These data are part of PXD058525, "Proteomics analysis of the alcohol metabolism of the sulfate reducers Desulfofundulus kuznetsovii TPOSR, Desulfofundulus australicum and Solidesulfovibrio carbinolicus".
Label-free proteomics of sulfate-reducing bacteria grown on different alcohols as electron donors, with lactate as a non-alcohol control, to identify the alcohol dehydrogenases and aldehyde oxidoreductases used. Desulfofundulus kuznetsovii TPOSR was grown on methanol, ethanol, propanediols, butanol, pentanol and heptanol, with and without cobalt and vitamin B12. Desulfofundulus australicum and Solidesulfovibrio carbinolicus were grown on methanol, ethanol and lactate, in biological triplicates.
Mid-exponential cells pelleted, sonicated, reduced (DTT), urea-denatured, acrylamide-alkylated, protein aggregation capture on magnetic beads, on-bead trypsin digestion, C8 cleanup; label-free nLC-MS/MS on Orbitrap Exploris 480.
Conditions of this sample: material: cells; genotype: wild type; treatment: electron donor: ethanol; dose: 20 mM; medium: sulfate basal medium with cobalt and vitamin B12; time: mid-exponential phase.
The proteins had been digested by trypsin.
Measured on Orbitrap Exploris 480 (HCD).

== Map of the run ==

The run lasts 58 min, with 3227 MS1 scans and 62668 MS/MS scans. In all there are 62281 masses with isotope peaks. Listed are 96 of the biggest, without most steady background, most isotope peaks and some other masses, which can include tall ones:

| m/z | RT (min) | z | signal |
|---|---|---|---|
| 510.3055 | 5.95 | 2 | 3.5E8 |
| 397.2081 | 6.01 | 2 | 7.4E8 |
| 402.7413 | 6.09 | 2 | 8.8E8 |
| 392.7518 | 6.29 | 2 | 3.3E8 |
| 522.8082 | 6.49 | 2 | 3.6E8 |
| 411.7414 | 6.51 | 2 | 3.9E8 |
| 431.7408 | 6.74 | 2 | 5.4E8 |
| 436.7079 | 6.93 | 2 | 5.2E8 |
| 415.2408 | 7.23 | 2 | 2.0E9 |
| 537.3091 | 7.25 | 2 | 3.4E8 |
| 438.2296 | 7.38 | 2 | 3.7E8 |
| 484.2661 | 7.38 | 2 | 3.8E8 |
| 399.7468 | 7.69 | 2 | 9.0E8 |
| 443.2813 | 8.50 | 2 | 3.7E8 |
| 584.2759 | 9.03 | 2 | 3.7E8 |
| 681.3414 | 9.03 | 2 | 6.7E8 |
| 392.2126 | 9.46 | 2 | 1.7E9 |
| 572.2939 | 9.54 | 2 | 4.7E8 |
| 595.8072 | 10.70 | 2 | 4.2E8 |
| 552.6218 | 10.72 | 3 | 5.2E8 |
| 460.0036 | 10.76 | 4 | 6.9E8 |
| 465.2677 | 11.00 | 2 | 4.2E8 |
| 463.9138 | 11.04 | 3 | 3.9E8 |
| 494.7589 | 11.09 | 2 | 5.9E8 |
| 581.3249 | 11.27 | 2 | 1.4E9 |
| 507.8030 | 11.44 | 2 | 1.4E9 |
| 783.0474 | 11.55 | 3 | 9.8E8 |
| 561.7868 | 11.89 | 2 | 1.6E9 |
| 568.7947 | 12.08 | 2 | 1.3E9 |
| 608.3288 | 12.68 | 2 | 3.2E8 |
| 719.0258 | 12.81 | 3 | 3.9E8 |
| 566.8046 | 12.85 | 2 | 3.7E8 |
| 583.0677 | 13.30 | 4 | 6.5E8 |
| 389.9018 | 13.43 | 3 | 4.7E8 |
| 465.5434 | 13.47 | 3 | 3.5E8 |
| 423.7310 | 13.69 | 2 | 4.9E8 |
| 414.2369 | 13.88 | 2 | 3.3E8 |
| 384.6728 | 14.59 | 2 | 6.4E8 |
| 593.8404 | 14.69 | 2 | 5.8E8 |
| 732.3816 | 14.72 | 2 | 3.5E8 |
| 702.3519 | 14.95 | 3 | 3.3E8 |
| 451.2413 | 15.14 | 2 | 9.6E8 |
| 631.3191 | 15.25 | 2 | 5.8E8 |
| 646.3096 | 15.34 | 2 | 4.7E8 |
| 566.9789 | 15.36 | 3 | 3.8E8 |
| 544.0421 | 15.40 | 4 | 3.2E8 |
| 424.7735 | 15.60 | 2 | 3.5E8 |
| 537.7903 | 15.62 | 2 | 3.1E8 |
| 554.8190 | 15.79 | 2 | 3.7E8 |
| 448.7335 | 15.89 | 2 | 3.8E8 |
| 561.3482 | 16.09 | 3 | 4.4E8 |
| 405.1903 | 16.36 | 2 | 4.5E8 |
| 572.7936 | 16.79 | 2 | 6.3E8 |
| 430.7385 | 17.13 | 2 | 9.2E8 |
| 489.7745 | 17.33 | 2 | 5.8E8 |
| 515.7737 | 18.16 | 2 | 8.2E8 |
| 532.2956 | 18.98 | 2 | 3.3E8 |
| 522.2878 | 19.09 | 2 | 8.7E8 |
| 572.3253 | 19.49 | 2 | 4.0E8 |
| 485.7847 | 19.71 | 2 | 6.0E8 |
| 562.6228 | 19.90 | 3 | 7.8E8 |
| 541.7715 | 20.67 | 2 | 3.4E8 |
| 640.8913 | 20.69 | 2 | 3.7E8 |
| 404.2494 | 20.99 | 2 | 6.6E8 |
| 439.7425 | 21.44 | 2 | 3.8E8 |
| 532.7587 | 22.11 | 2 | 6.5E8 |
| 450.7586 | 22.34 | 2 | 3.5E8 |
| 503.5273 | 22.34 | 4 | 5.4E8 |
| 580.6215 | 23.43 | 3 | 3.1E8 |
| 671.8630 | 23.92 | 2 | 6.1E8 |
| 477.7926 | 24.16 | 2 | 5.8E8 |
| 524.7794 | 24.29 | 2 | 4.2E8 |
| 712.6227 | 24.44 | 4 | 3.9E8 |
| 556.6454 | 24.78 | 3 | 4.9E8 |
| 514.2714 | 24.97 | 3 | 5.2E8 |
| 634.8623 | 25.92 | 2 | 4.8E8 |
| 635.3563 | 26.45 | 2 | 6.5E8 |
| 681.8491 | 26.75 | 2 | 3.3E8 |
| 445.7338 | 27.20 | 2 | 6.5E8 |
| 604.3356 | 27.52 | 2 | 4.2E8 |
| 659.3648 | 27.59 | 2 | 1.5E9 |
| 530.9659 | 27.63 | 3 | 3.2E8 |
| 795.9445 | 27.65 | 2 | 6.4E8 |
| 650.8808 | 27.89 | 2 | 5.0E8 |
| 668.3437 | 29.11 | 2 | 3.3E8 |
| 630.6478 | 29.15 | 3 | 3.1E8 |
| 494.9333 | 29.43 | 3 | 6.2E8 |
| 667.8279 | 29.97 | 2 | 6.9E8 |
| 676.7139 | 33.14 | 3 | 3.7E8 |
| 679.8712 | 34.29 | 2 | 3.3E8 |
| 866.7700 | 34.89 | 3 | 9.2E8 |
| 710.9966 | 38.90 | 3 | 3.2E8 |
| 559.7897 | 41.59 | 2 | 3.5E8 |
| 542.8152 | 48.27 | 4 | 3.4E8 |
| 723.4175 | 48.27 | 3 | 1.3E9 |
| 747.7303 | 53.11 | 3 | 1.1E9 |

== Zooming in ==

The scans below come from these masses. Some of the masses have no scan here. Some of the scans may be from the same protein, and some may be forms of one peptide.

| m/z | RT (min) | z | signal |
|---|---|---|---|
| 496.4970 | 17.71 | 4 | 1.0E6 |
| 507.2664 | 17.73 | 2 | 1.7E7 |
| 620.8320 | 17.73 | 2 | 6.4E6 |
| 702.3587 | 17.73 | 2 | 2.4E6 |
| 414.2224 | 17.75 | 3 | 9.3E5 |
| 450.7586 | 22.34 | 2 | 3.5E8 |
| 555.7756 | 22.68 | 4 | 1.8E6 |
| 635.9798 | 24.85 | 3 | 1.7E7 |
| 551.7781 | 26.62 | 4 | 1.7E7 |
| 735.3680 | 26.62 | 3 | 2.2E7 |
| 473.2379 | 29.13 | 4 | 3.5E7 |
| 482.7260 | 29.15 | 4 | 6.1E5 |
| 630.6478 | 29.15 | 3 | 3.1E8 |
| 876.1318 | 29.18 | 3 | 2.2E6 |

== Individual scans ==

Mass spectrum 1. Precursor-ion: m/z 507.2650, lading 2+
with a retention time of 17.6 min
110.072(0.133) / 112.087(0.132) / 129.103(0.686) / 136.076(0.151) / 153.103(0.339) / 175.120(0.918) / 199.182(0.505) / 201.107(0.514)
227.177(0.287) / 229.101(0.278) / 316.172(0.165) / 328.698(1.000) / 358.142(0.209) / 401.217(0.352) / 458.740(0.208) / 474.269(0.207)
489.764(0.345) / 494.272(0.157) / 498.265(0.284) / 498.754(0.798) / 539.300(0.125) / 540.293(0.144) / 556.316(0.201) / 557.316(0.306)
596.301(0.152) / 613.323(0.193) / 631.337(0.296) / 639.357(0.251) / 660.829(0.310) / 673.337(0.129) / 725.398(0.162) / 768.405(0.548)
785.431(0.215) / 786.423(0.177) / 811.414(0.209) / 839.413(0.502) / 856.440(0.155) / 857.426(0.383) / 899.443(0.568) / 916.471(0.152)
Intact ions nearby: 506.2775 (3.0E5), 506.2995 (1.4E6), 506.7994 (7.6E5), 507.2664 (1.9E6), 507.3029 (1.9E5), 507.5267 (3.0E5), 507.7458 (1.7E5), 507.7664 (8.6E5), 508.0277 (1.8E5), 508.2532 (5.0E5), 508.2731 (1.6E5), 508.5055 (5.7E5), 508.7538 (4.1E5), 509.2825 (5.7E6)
Sequence: PMEVRPER - 0.99
From: Small ribosomal subunit protein uS7 (rpsG, A0A4P6HMJ3, Solidesulfovibrio carbinolicus)
Explained peaks: 328.698 is y5^2, 175.120 is y1, 498.754 is precursor-NH3^2, 899.443 is y7-NH3, 768.405 is y6-NH3, 201.107 is a2, 839.413 is b7, 401.217 is y3, 557.316 is y4, 498.265 is precursor-H2O^2, 229.101 is b2, 639.357 is y5-NH3, 785.431 is y6, 811.414 is a7, 358.142 is b3, 458.740 is y7^2, 916.471 is y7, 540.293 is y4-NH3, 112.087 is imm(R-NH3)

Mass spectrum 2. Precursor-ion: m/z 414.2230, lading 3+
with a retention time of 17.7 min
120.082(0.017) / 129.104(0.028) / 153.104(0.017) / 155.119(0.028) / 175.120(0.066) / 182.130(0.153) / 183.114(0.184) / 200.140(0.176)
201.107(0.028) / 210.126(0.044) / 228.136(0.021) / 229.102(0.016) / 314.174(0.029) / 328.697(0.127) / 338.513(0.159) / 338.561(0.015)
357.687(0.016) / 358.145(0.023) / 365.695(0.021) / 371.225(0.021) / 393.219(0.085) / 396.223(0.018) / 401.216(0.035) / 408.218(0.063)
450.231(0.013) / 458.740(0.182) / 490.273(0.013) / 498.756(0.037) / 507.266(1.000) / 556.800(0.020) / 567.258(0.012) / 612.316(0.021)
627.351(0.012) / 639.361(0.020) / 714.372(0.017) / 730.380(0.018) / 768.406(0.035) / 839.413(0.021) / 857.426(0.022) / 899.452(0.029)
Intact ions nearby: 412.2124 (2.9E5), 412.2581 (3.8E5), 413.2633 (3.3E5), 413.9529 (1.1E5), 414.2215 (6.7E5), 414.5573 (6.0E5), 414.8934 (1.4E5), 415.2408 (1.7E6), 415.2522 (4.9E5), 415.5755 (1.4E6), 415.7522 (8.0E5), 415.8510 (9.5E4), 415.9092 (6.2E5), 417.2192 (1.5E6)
Relative to scan 1, the neutral mass is about 227.13 Da heavier. The two peak together, so the shorter may have broken off the longer in the ion source. The peaks in common include scan 1's y1, y3, y5^2 and y7^2.
Sequence: QVPMEVRPER - 0.99
From: Small ribosomal subunit protein uS7 (rpsG, A0A4P6HMJ3, Solidesulfovibrio carbinolicus)
Explained peaks: 507.266 is y8^2, 458.740 is y7^2, 200.140 is a2, 338.513 is y8^3, 328.697 is y5^2, 393.219 is y6^2, 175.120 is y1, 408.218 is precursor-H2O^3, 210.126 is b2-H2O, 498.756 is y8-NH3^2, 768.406 is y6-NH3, 401.216 is y3, 899.452 is y7-NH3, 201.107 is int(PM-CO), 358.145 is int(PME), 228.136 is b2, 639.361 is y5-NH3, 556.800 is y9^2, 229.102 is int(PM), 450.231 is y7-NH3^2, 567.258 is b5-H2O

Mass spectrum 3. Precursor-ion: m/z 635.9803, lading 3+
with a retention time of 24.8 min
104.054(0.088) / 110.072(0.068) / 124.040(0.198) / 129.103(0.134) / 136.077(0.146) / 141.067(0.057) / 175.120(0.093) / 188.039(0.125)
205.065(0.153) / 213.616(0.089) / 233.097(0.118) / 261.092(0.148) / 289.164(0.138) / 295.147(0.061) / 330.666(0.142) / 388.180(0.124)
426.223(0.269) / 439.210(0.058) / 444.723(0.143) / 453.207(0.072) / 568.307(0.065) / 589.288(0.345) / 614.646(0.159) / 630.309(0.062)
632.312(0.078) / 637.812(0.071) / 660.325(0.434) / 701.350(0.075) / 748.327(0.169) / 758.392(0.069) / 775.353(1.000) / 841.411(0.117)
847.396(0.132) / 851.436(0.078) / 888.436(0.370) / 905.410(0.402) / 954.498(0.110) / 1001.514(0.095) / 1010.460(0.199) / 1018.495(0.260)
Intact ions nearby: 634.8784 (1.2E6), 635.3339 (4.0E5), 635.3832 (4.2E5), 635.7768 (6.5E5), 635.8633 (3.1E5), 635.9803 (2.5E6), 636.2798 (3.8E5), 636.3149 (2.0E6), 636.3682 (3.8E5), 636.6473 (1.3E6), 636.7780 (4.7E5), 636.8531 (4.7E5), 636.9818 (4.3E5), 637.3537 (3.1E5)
Sequence: GM[Oxidation]ADKLSGELLDAYHNR - 0.99
From: Small ribosomal subunit protein uS7 (rpsG, A0A4P6HMJ3, Solidesulfovibrio carbinolicus)
Explained peaks: 775.353 is y6, 660.325 is y5, 905.410 is b9, 888.436 is y7, 589.288 is y4, 426.223 is y3, 1018.495 is b10, 614.646 is precursor-CH4SO^3, 205.065 is b2, 136.077 is imm(Y), 444.723 is y7^2, 330.666 is y5^2, 289.164 is y2, 388.180 is y6^2, 841.411 is b9-CH4SO, 954.498 is b10-CH4SO, 1001.514 is y8, 175.120 is y1, 213.616 is y3^2, 104.054 is imm(M), 851.436 is y15^2, 632.312 is b6, 453.207 is b9^2, 637.812 is y11^2, 110.072 is imm(H), 630.309 is precursor-NH3^3, 295.147 is y4^2, 141.067 is b2-CH4SO

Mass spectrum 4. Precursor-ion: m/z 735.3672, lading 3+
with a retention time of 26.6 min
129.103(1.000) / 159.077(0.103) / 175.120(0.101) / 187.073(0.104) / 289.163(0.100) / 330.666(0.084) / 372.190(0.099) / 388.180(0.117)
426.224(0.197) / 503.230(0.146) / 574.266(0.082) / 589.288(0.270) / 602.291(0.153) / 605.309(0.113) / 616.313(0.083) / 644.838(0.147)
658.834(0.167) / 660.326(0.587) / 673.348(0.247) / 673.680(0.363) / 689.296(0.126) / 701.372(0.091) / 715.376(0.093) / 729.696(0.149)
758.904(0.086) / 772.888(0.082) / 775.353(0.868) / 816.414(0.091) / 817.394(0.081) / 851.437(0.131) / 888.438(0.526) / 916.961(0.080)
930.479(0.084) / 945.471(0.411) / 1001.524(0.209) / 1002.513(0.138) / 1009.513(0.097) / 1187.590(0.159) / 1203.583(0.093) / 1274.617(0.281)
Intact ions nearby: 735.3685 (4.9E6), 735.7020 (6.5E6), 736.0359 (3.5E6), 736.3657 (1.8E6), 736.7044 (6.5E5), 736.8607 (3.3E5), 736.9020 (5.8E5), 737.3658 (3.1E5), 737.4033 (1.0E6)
Against scan 3, this peptide measures about 298.16 Da heavier. Recurring here: scan 3's y4, y5, y5^2, y6, y6^2, y7, y8 and y15^2. Moved by the same mass, divided by the ion's charge: scan 3's b2 to 503.230 (b5 here), b6 to 930.479 (b9 here), b9 to 1203.583 (b12 here), b9^2 to 602.291 (b12^2 here).
Sequence: GEKGMADKLSGELLDAYHNR - 0.99
From: Small ribosomal subunit protein uS7 (rpsG, A0A4P6HMJ3, Solidesulfovibrio carbinolicus)
Explained peaks: 775.353 is y6, 660.326 is y5, 888.438 is y7, 945.471 is y17^2, 673.680 is y18^3 isotope, 1274.617 is y11, 589.288 is y4, 673.348 is y18^3, 1001.524 is y8, 426.224 is y3, 658.834 is b13^2, 1187.590 is y10, 602.291 is b12^2, 729.696 is precursor-NH3^3, 503.230 is b5, 851.437 is y15^2, 689.296 is b7, 388.180 is y6^2, 187.073 is b2, 159.077 is a2, 175.120 is y1, 289.163 is y2, 372.190 is b4, 1009.513 is y18^2, 715.376 is b14^2, 1203.583 is b12, 930.479 is b9, 330.666 is y5^2, 772.888 is b15^2, 574.266 is b6, 817.394 is b8, 916.961 is y16^2

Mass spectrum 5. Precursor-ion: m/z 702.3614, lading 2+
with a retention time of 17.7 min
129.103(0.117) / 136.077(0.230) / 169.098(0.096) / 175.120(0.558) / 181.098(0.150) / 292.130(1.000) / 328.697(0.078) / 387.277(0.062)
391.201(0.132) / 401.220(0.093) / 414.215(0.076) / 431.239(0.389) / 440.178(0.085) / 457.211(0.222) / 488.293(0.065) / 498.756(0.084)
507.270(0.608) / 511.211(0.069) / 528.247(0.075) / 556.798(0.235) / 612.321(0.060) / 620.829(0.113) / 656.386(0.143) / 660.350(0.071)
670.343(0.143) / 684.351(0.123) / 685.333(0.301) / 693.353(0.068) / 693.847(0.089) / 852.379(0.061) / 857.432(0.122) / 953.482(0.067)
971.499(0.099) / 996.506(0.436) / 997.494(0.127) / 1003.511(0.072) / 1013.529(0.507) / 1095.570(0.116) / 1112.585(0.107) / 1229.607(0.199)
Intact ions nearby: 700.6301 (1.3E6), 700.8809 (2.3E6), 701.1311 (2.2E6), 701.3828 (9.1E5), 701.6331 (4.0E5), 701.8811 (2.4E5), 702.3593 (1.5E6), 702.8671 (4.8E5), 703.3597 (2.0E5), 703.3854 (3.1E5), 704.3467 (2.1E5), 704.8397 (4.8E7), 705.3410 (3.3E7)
Against scan 2, the neutral mass is about 163.06 Da heavier. The two peak together, so the shorter may have broken off the longer in the ion source. The peaks in common include that scan's y1, y3, y5^2, y8^2 and y9^2. Moved by the same mass: scan 2's b2 to 391.201 (b3 here).
Sequence: YQVPMEVRPER - 0.99
From: Small ribosomal subunit protein uS7 (rpsG, A0A4P6HMJ3, Solidesulfovibrio carbinolicus)
Explained peaks: 292.130 is b2, 507.270 is y8^2, 175.120 is y1, 1013.529 is y8, 996.506 is y8-NH3, 556.798 is y9^2, 136.077 is imm(Y), 457.211 is int(VPME), 1229.607 is b10, 656.386 is y5, 391.201 is b3, 1095.570 is y9-NH3, 620.829 is y10^2, 1112.585 is y9, 401.220 is y3, 693.847 is precursor-NH3^2, 498.756 is y8-NH3^2, 328.697 is y5^2, 1003.511 is b8, 693.353 is precursor-H2O^2, 612.321 is y10-NH3^2

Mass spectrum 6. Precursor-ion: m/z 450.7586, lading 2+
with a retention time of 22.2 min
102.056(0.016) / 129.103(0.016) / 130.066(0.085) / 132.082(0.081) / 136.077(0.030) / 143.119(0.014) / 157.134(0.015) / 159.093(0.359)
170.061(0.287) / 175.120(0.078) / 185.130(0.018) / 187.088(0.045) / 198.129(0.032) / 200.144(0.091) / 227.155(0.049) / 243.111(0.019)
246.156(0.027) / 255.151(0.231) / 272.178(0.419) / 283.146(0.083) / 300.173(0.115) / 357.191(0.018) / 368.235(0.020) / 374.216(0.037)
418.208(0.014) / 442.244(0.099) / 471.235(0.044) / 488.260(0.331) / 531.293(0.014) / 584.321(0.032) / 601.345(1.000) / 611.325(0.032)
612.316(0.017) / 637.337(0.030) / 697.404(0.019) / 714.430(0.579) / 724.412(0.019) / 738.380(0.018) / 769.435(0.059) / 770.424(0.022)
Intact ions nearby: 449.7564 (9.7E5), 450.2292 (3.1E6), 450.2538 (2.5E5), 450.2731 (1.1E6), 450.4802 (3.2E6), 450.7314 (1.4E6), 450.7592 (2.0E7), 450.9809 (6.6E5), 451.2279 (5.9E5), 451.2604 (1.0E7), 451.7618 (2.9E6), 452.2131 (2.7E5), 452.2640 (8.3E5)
Sequence: WLINQAR - 0.99
From: Small ribosomal subunit protein uS7 (rpsG, A0A4P6HMJ3, Solidesulfovibrio carbinolicus)
Explained peaks: 601.345 is y5, 714.430 is y6, 272.178 is a2, 159.093 is imm(W), 488.260 is y4, 300.173 is b2, 442.244 is precursor-NH3^2, 175.120 is y1, 471.235 is y4-NH3, 374.216 is y3, 584.321 is y5-NH3, 246.156 is y2, 243.111 is int(NQ), 697.404 is y6-NH3, 357.191 is y3-NH3

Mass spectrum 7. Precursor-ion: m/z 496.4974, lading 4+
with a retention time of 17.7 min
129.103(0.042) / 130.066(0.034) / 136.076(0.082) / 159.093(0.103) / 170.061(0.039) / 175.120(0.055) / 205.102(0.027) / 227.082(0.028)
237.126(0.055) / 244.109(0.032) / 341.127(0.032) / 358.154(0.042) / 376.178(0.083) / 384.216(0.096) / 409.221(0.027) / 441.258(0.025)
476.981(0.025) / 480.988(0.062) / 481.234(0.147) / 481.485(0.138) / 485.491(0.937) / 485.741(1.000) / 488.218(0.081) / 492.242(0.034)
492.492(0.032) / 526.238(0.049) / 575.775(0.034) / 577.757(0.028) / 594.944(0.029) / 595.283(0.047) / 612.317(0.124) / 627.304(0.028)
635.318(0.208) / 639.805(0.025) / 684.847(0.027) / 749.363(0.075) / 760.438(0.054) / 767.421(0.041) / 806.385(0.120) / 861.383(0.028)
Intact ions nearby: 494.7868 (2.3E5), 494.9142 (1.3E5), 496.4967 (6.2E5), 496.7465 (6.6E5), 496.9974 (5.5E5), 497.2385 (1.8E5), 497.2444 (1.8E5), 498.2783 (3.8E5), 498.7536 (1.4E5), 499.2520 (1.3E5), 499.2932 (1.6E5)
Sequence: RVGGATYQVPMEVRPER with a calcium ion in place of two protons (+37.947 Da); the site is not settled - 0.40
From: Small ribosomal subunit protein uS7 (rpsG, A0A4P6HMJ3, Solidesulfovibrio carbinolicus), if the peptide is right
Explained peaks: 136.076 is imm(Y), 175.120 is y1, 526.238 is y8^2, 575.775 is y9^2, 492.242 is precursor-NH3^4, 492.492 is precursor-NH3^4 isotope, 441.258 is b5, 639.805 is y10^2

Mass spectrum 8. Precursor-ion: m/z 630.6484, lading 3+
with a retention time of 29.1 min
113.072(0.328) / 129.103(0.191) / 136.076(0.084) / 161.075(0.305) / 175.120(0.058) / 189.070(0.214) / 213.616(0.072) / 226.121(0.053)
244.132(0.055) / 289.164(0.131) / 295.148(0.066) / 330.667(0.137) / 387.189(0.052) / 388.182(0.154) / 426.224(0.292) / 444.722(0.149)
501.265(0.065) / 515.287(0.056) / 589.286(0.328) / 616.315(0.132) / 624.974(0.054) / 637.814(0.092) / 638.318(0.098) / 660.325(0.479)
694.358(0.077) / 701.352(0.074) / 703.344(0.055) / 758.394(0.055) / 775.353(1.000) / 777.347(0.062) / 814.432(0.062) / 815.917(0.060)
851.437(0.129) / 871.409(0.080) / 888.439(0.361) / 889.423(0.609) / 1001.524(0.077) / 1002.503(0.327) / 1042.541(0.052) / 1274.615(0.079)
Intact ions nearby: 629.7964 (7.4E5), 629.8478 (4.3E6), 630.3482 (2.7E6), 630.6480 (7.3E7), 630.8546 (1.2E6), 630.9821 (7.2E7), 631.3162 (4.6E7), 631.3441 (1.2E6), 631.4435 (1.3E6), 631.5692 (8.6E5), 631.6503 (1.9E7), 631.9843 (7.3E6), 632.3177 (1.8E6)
Against scan 3, the neutral mass is about 16.00 Da lighter. Recurring here: that scan's y5^2, y6, y6^2, y7, y7^2, y8, y11^2 and y15^2. Moved by the same mass: that scan's b2 to 189.070, b6 to 616.315, b9 to 889.423, b10 to 1002.503.
Sequence: GMADKLSGELLDAYHNR - 0.99
From: Small ribosomal subunit protein uS7 (rpsG, A0A4P6HMJ3, Solidesulfovibrio carbinolicus)
Explained peaks: 775.353 is y6, 889.423 is b9, 660.325 is y5, 888.439 is y7, 589.286 is y4, 1002.503 is b10, 161.075 is a2, 426.224 is y3, 189.070 is b2, 388.182 is y6^2, 444.722 is y7^2, 330.667 is y5^2, 616.315 is b6, 289.164 is y2, 851.437 is y15^2, 638.318 is y11^2 isotope, 637.814 is y11^2, 136.076 is imm(Y), 871.409 is b9-H2O, 1274.615 is y11, 1001.524 is y8, 694.358 is y12^2, 213.616 is y3^2, 295.148 is y4^2, 501.265 is y8^2, 815.917 is y14^2, 175.120 is y1, 703.344 is b7, 244.132 is int(DK), 624.974 is precursor-NH3^3, 387.189 is int(LSGE)

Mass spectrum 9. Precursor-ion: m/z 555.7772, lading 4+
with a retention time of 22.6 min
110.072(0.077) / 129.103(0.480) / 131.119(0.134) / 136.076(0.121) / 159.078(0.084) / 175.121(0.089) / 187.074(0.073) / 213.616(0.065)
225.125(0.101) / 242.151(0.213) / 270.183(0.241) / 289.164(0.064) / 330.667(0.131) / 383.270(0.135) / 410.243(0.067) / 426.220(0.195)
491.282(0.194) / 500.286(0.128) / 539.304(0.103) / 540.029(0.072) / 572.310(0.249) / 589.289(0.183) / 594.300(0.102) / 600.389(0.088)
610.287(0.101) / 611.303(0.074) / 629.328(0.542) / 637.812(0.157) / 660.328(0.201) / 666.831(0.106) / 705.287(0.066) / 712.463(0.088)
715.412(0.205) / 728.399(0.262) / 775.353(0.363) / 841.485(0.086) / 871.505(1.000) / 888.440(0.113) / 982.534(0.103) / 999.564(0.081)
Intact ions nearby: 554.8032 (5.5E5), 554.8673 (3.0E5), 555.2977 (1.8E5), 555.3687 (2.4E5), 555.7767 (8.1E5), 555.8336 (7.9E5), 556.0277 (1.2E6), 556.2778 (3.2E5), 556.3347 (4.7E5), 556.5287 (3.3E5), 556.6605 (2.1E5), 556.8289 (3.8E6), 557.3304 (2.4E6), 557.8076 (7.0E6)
Compared with scan 4, the neutral mass is about 16.00 Da heavier. Shared peaks include that scan's y1, y2, y3, y4, y5, y5^2, y6 and y7. Shifted by that mass, divided by the ion's charge: scan 4's b7 to 705.287, b12^2 to 610.287, b13^2 to 666.831.
Sequence: GEKGM[Oxidation]ADKLSGELLDAYHNR - 0.99
From: Small ribosomal subunit protein uS7 (rpsG, A0A4P6HMJ3, Solidesulfovibrio carbinolicus)
Explained peaks: 775.353 is y6, 660.328 is y5, 426.220 is y3, 589.289 is y4, 637.812 is y11^2, 330.667 is y5^2, 136.076 is imm(Y), 888.440 is y7, 666.831 is b13^2, 594.300 is y10^2, 610.287 is b12^2, 175.121 is y1, 159.078 is a2, 110.072 is imm(H), 187.074 is b2, 705.287 is b7, 213.616 is y3^2, 289.164 is y2

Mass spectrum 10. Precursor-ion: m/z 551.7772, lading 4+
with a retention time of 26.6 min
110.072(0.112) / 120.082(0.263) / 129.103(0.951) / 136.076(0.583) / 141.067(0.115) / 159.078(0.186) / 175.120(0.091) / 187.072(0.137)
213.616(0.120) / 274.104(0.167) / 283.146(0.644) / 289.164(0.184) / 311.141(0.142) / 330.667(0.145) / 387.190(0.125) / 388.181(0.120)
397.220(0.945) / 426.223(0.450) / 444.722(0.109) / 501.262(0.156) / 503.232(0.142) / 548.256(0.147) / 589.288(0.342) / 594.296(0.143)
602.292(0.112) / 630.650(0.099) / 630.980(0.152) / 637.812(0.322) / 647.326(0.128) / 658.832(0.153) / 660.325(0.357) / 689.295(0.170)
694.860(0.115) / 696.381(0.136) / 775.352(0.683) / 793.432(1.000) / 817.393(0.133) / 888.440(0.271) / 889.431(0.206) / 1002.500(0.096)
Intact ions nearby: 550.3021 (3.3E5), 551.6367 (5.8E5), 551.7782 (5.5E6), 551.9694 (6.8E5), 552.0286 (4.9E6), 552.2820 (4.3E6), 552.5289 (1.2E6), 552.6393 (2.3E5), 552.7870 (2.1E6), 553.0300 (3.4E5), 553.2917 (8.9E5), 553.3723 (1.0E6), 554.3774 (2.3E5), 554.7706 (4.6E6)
Same neutral mass as scan 4, at another charge and at about the same time. Recurring here: that scan's y2, y3, y4, y5, y5^2, y6, y6^2 and y7.
Sequence: GEKGMADKLSGELLDAYHNR - 0.99
From: Small ribosomal subunit protein uS7 (rpsG, A0A4P6HMJ3, Solidesulfovibrio carbinolicus)
Explained peaks: 775.352 is y6, 136.076 is imm(Y), 426.223 is y3, 660.325 is y5, 589.288 is y4, 637.812 is y11^2, 888.440 is y7, 159.078 is a2, 289.164 is y2, 689.295 is b7, 274.104 is int(SGE), 501.262 is y8^2, 658.832 is b13^2, 630.980 is y17^3 isotope, 330.667 is y5^2, 594.296 is y10^2, 503.232 is b5, 187.072 is b2, 817.393 is b8, 387.190 is int(LSGE), 388.181 is y6^2, 213.616 is y3^2, 602.292 is b12^2, 110.072 is imm(H), 444.722 is y7^2, 630.650 is y17^3, 175.120 is y1

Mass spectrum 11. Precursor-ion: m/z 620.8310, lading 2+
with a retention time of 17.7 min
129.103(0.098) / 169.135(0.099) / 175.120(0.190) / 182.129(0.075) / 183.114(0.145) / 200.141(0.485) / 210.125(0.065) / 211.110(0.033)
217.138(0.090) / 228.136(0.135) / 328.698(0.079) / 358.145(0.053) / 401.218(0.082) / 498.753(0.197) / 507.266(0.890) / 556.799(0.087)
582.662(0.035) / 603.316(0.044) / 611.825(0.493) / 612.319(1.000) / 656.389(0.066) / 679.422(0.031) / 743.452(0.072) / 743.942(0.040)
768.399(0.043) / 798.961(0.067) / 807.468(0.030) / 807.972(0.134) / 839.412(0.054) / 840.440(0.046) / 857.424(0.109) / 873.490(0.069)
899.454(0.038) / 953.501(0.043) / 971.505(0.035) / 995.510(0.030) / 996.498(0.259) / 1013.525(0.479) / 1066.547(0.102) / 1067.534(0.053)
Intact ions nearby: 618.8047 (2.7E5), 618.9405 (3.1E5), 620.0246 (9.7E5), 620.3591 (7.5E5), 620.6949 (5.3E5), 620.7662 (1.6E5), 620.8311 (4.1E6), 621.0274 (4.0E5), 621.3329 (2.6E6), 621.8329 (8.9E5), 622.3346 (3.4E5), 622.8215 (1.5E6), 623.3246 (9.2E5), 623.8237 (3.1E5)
Same neutral mass as scan 2, in a different charge state and at about the same time. Recurring here: that scan's b2, y1, y3, y5^2, y8^2 and y9^2.
Sequence: QVPMEVRPER - 0.99
From: Small ribosomal subunit protein uS7 (rpsG, A0A4P6HMJ3, Solidesulfovibrio carbinolicus)
Explained peaks: 612.319 is precursor-NH3^2, 507.266 is y8^2, 611.825 is precursor-H2O^2, 200.141 is a2, 1013.525 is y8, 996.498 is y8-NH3, 498.753 is y8-NH3^2, 175.120 is y1, 228.136 is b2, 1066.547 is b9, 556.799 is y9^2, 401.218 is y3, 328.698 is y5^2, 656.389 is y5, 210.125 is b2-H2O, 358.145 is int(PME), 840.440 is b7, 768.399 is y6-NH3, 899.454 is y7-NH3, 211.110 is b2-NH3, 995.510 is y8-H2O

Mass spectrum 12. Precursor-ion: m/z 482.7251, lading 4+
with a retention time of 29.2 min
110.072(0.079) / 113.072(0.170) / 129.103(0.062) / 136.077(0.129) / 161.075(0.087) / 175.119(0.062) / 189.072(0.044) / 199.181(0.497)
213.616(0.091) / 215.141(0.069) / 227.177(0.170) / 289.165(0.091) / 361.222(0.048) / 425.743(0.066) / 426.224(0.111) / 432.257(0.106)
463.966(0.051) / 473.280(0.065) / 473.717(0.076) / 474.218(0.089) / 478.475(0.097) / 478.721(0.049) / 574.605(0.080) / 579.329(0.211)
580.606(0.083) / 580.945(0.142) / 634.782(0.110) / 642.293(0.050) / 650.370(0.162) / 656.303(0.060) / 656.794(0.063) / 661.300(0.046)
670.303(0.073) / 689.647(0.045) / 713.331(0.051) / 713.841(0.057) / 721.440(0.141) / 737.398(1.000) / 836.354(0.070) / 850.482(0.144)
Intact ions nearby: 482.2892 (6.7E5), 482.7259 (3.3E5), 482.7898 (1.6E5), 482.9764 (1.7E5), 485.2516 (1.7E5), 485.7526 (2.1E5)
Relative to scan 8, the neutral mass is about 37.95 Da heavier. Recurring here: that scan's b2, y1, y2, y3 and y3^2. Moved by the same mass, divided by the ion's charge: scan 8's y11^2 to 656.794, y12^2 to 713.331.
Sequence: GMADKLSGELLDAYHNR plus a calcium ion in place of two protons (+37.947 Da), site not determined - 0.90
From: Small ribosomal subunit protein uS7 (rpsG, A0A4P6HMJ3, Solidesulfovibrio carbinolicus)
Explained peaks: 580.945 is y15^3 isotope, 136.077 is imm(Y), 426.224 is y3, 634.782 is b12^2, 478.475 is precursor-NH3^4, 213.616 is y3^2, 289.165 is y2, 161.075 is a2, 580.606 is y15^3, 110.072 is imm(H), 670.303 is b13^2, 656.794 is y11^2, 175.119 is y1, 713.331 is y12^2, 478.721 is precursor-NH3^4 isotope, 661.300 is b13-H2O^2, 189.072 is b2

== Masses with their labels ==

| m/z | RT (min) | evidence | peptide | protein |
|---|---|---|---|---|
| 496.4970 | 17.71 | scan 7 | RVGGATYQVPMEVRPER + a calcium ion in place of two protons (+37.947 Da) (site open) (only a guess) | rpsG, if the peptide is right |
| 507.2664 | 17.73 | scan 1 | PMEVRPER | rpsG |
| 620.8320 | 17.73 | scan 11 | QVPMEVRPER | rpsG |
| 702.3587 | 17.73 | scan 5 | YQVPMEVRPER | rpsG |
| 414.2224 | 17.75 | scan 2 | QVPMEVRPER | rpsG |
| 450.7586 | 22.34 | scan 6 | WLINQAR | rpsG |
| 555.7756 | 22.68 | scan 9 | GEKGM[Oxidation]ADKLSGELLDAYHNR | rpsG |
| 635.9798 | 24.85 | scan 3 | GM[Oxidation]ADKLSGELLDAYHNR | rpsG |
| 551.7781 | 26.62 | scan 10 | GEKGMADKLSGELLDAYHNR | rpsG |
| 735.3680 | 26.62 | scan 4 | GEKGMADKLSGELLDAYHNR | rpsG |
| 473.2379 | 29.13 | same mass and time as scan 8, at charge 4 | GMADKLSGELLDAYHNR | rpsG |
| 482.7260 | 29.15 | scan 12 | GMADKLSGELLDAYHNR and a calcium ion in place of two protons (+37.947 Da), position not fixed by the fragments | rpsG |
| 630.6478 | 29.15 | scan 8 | GMADKLSGELLDAYHNR | rpsG |
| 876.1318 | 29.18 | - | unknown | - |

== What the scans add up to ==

- Scans 1, 2, 3, 4, 5, 6, 8, 9, 10, 11 and 12: 6 peptides of Small ribosomal subunit protein uS7 (rpsG, A0A4P6HMJ3, Solidesulfovibrio carbinolicus). These scans cover residues 85-95, 103-109 and 112-131 of its 156 residues. Scan 7 may belong here too.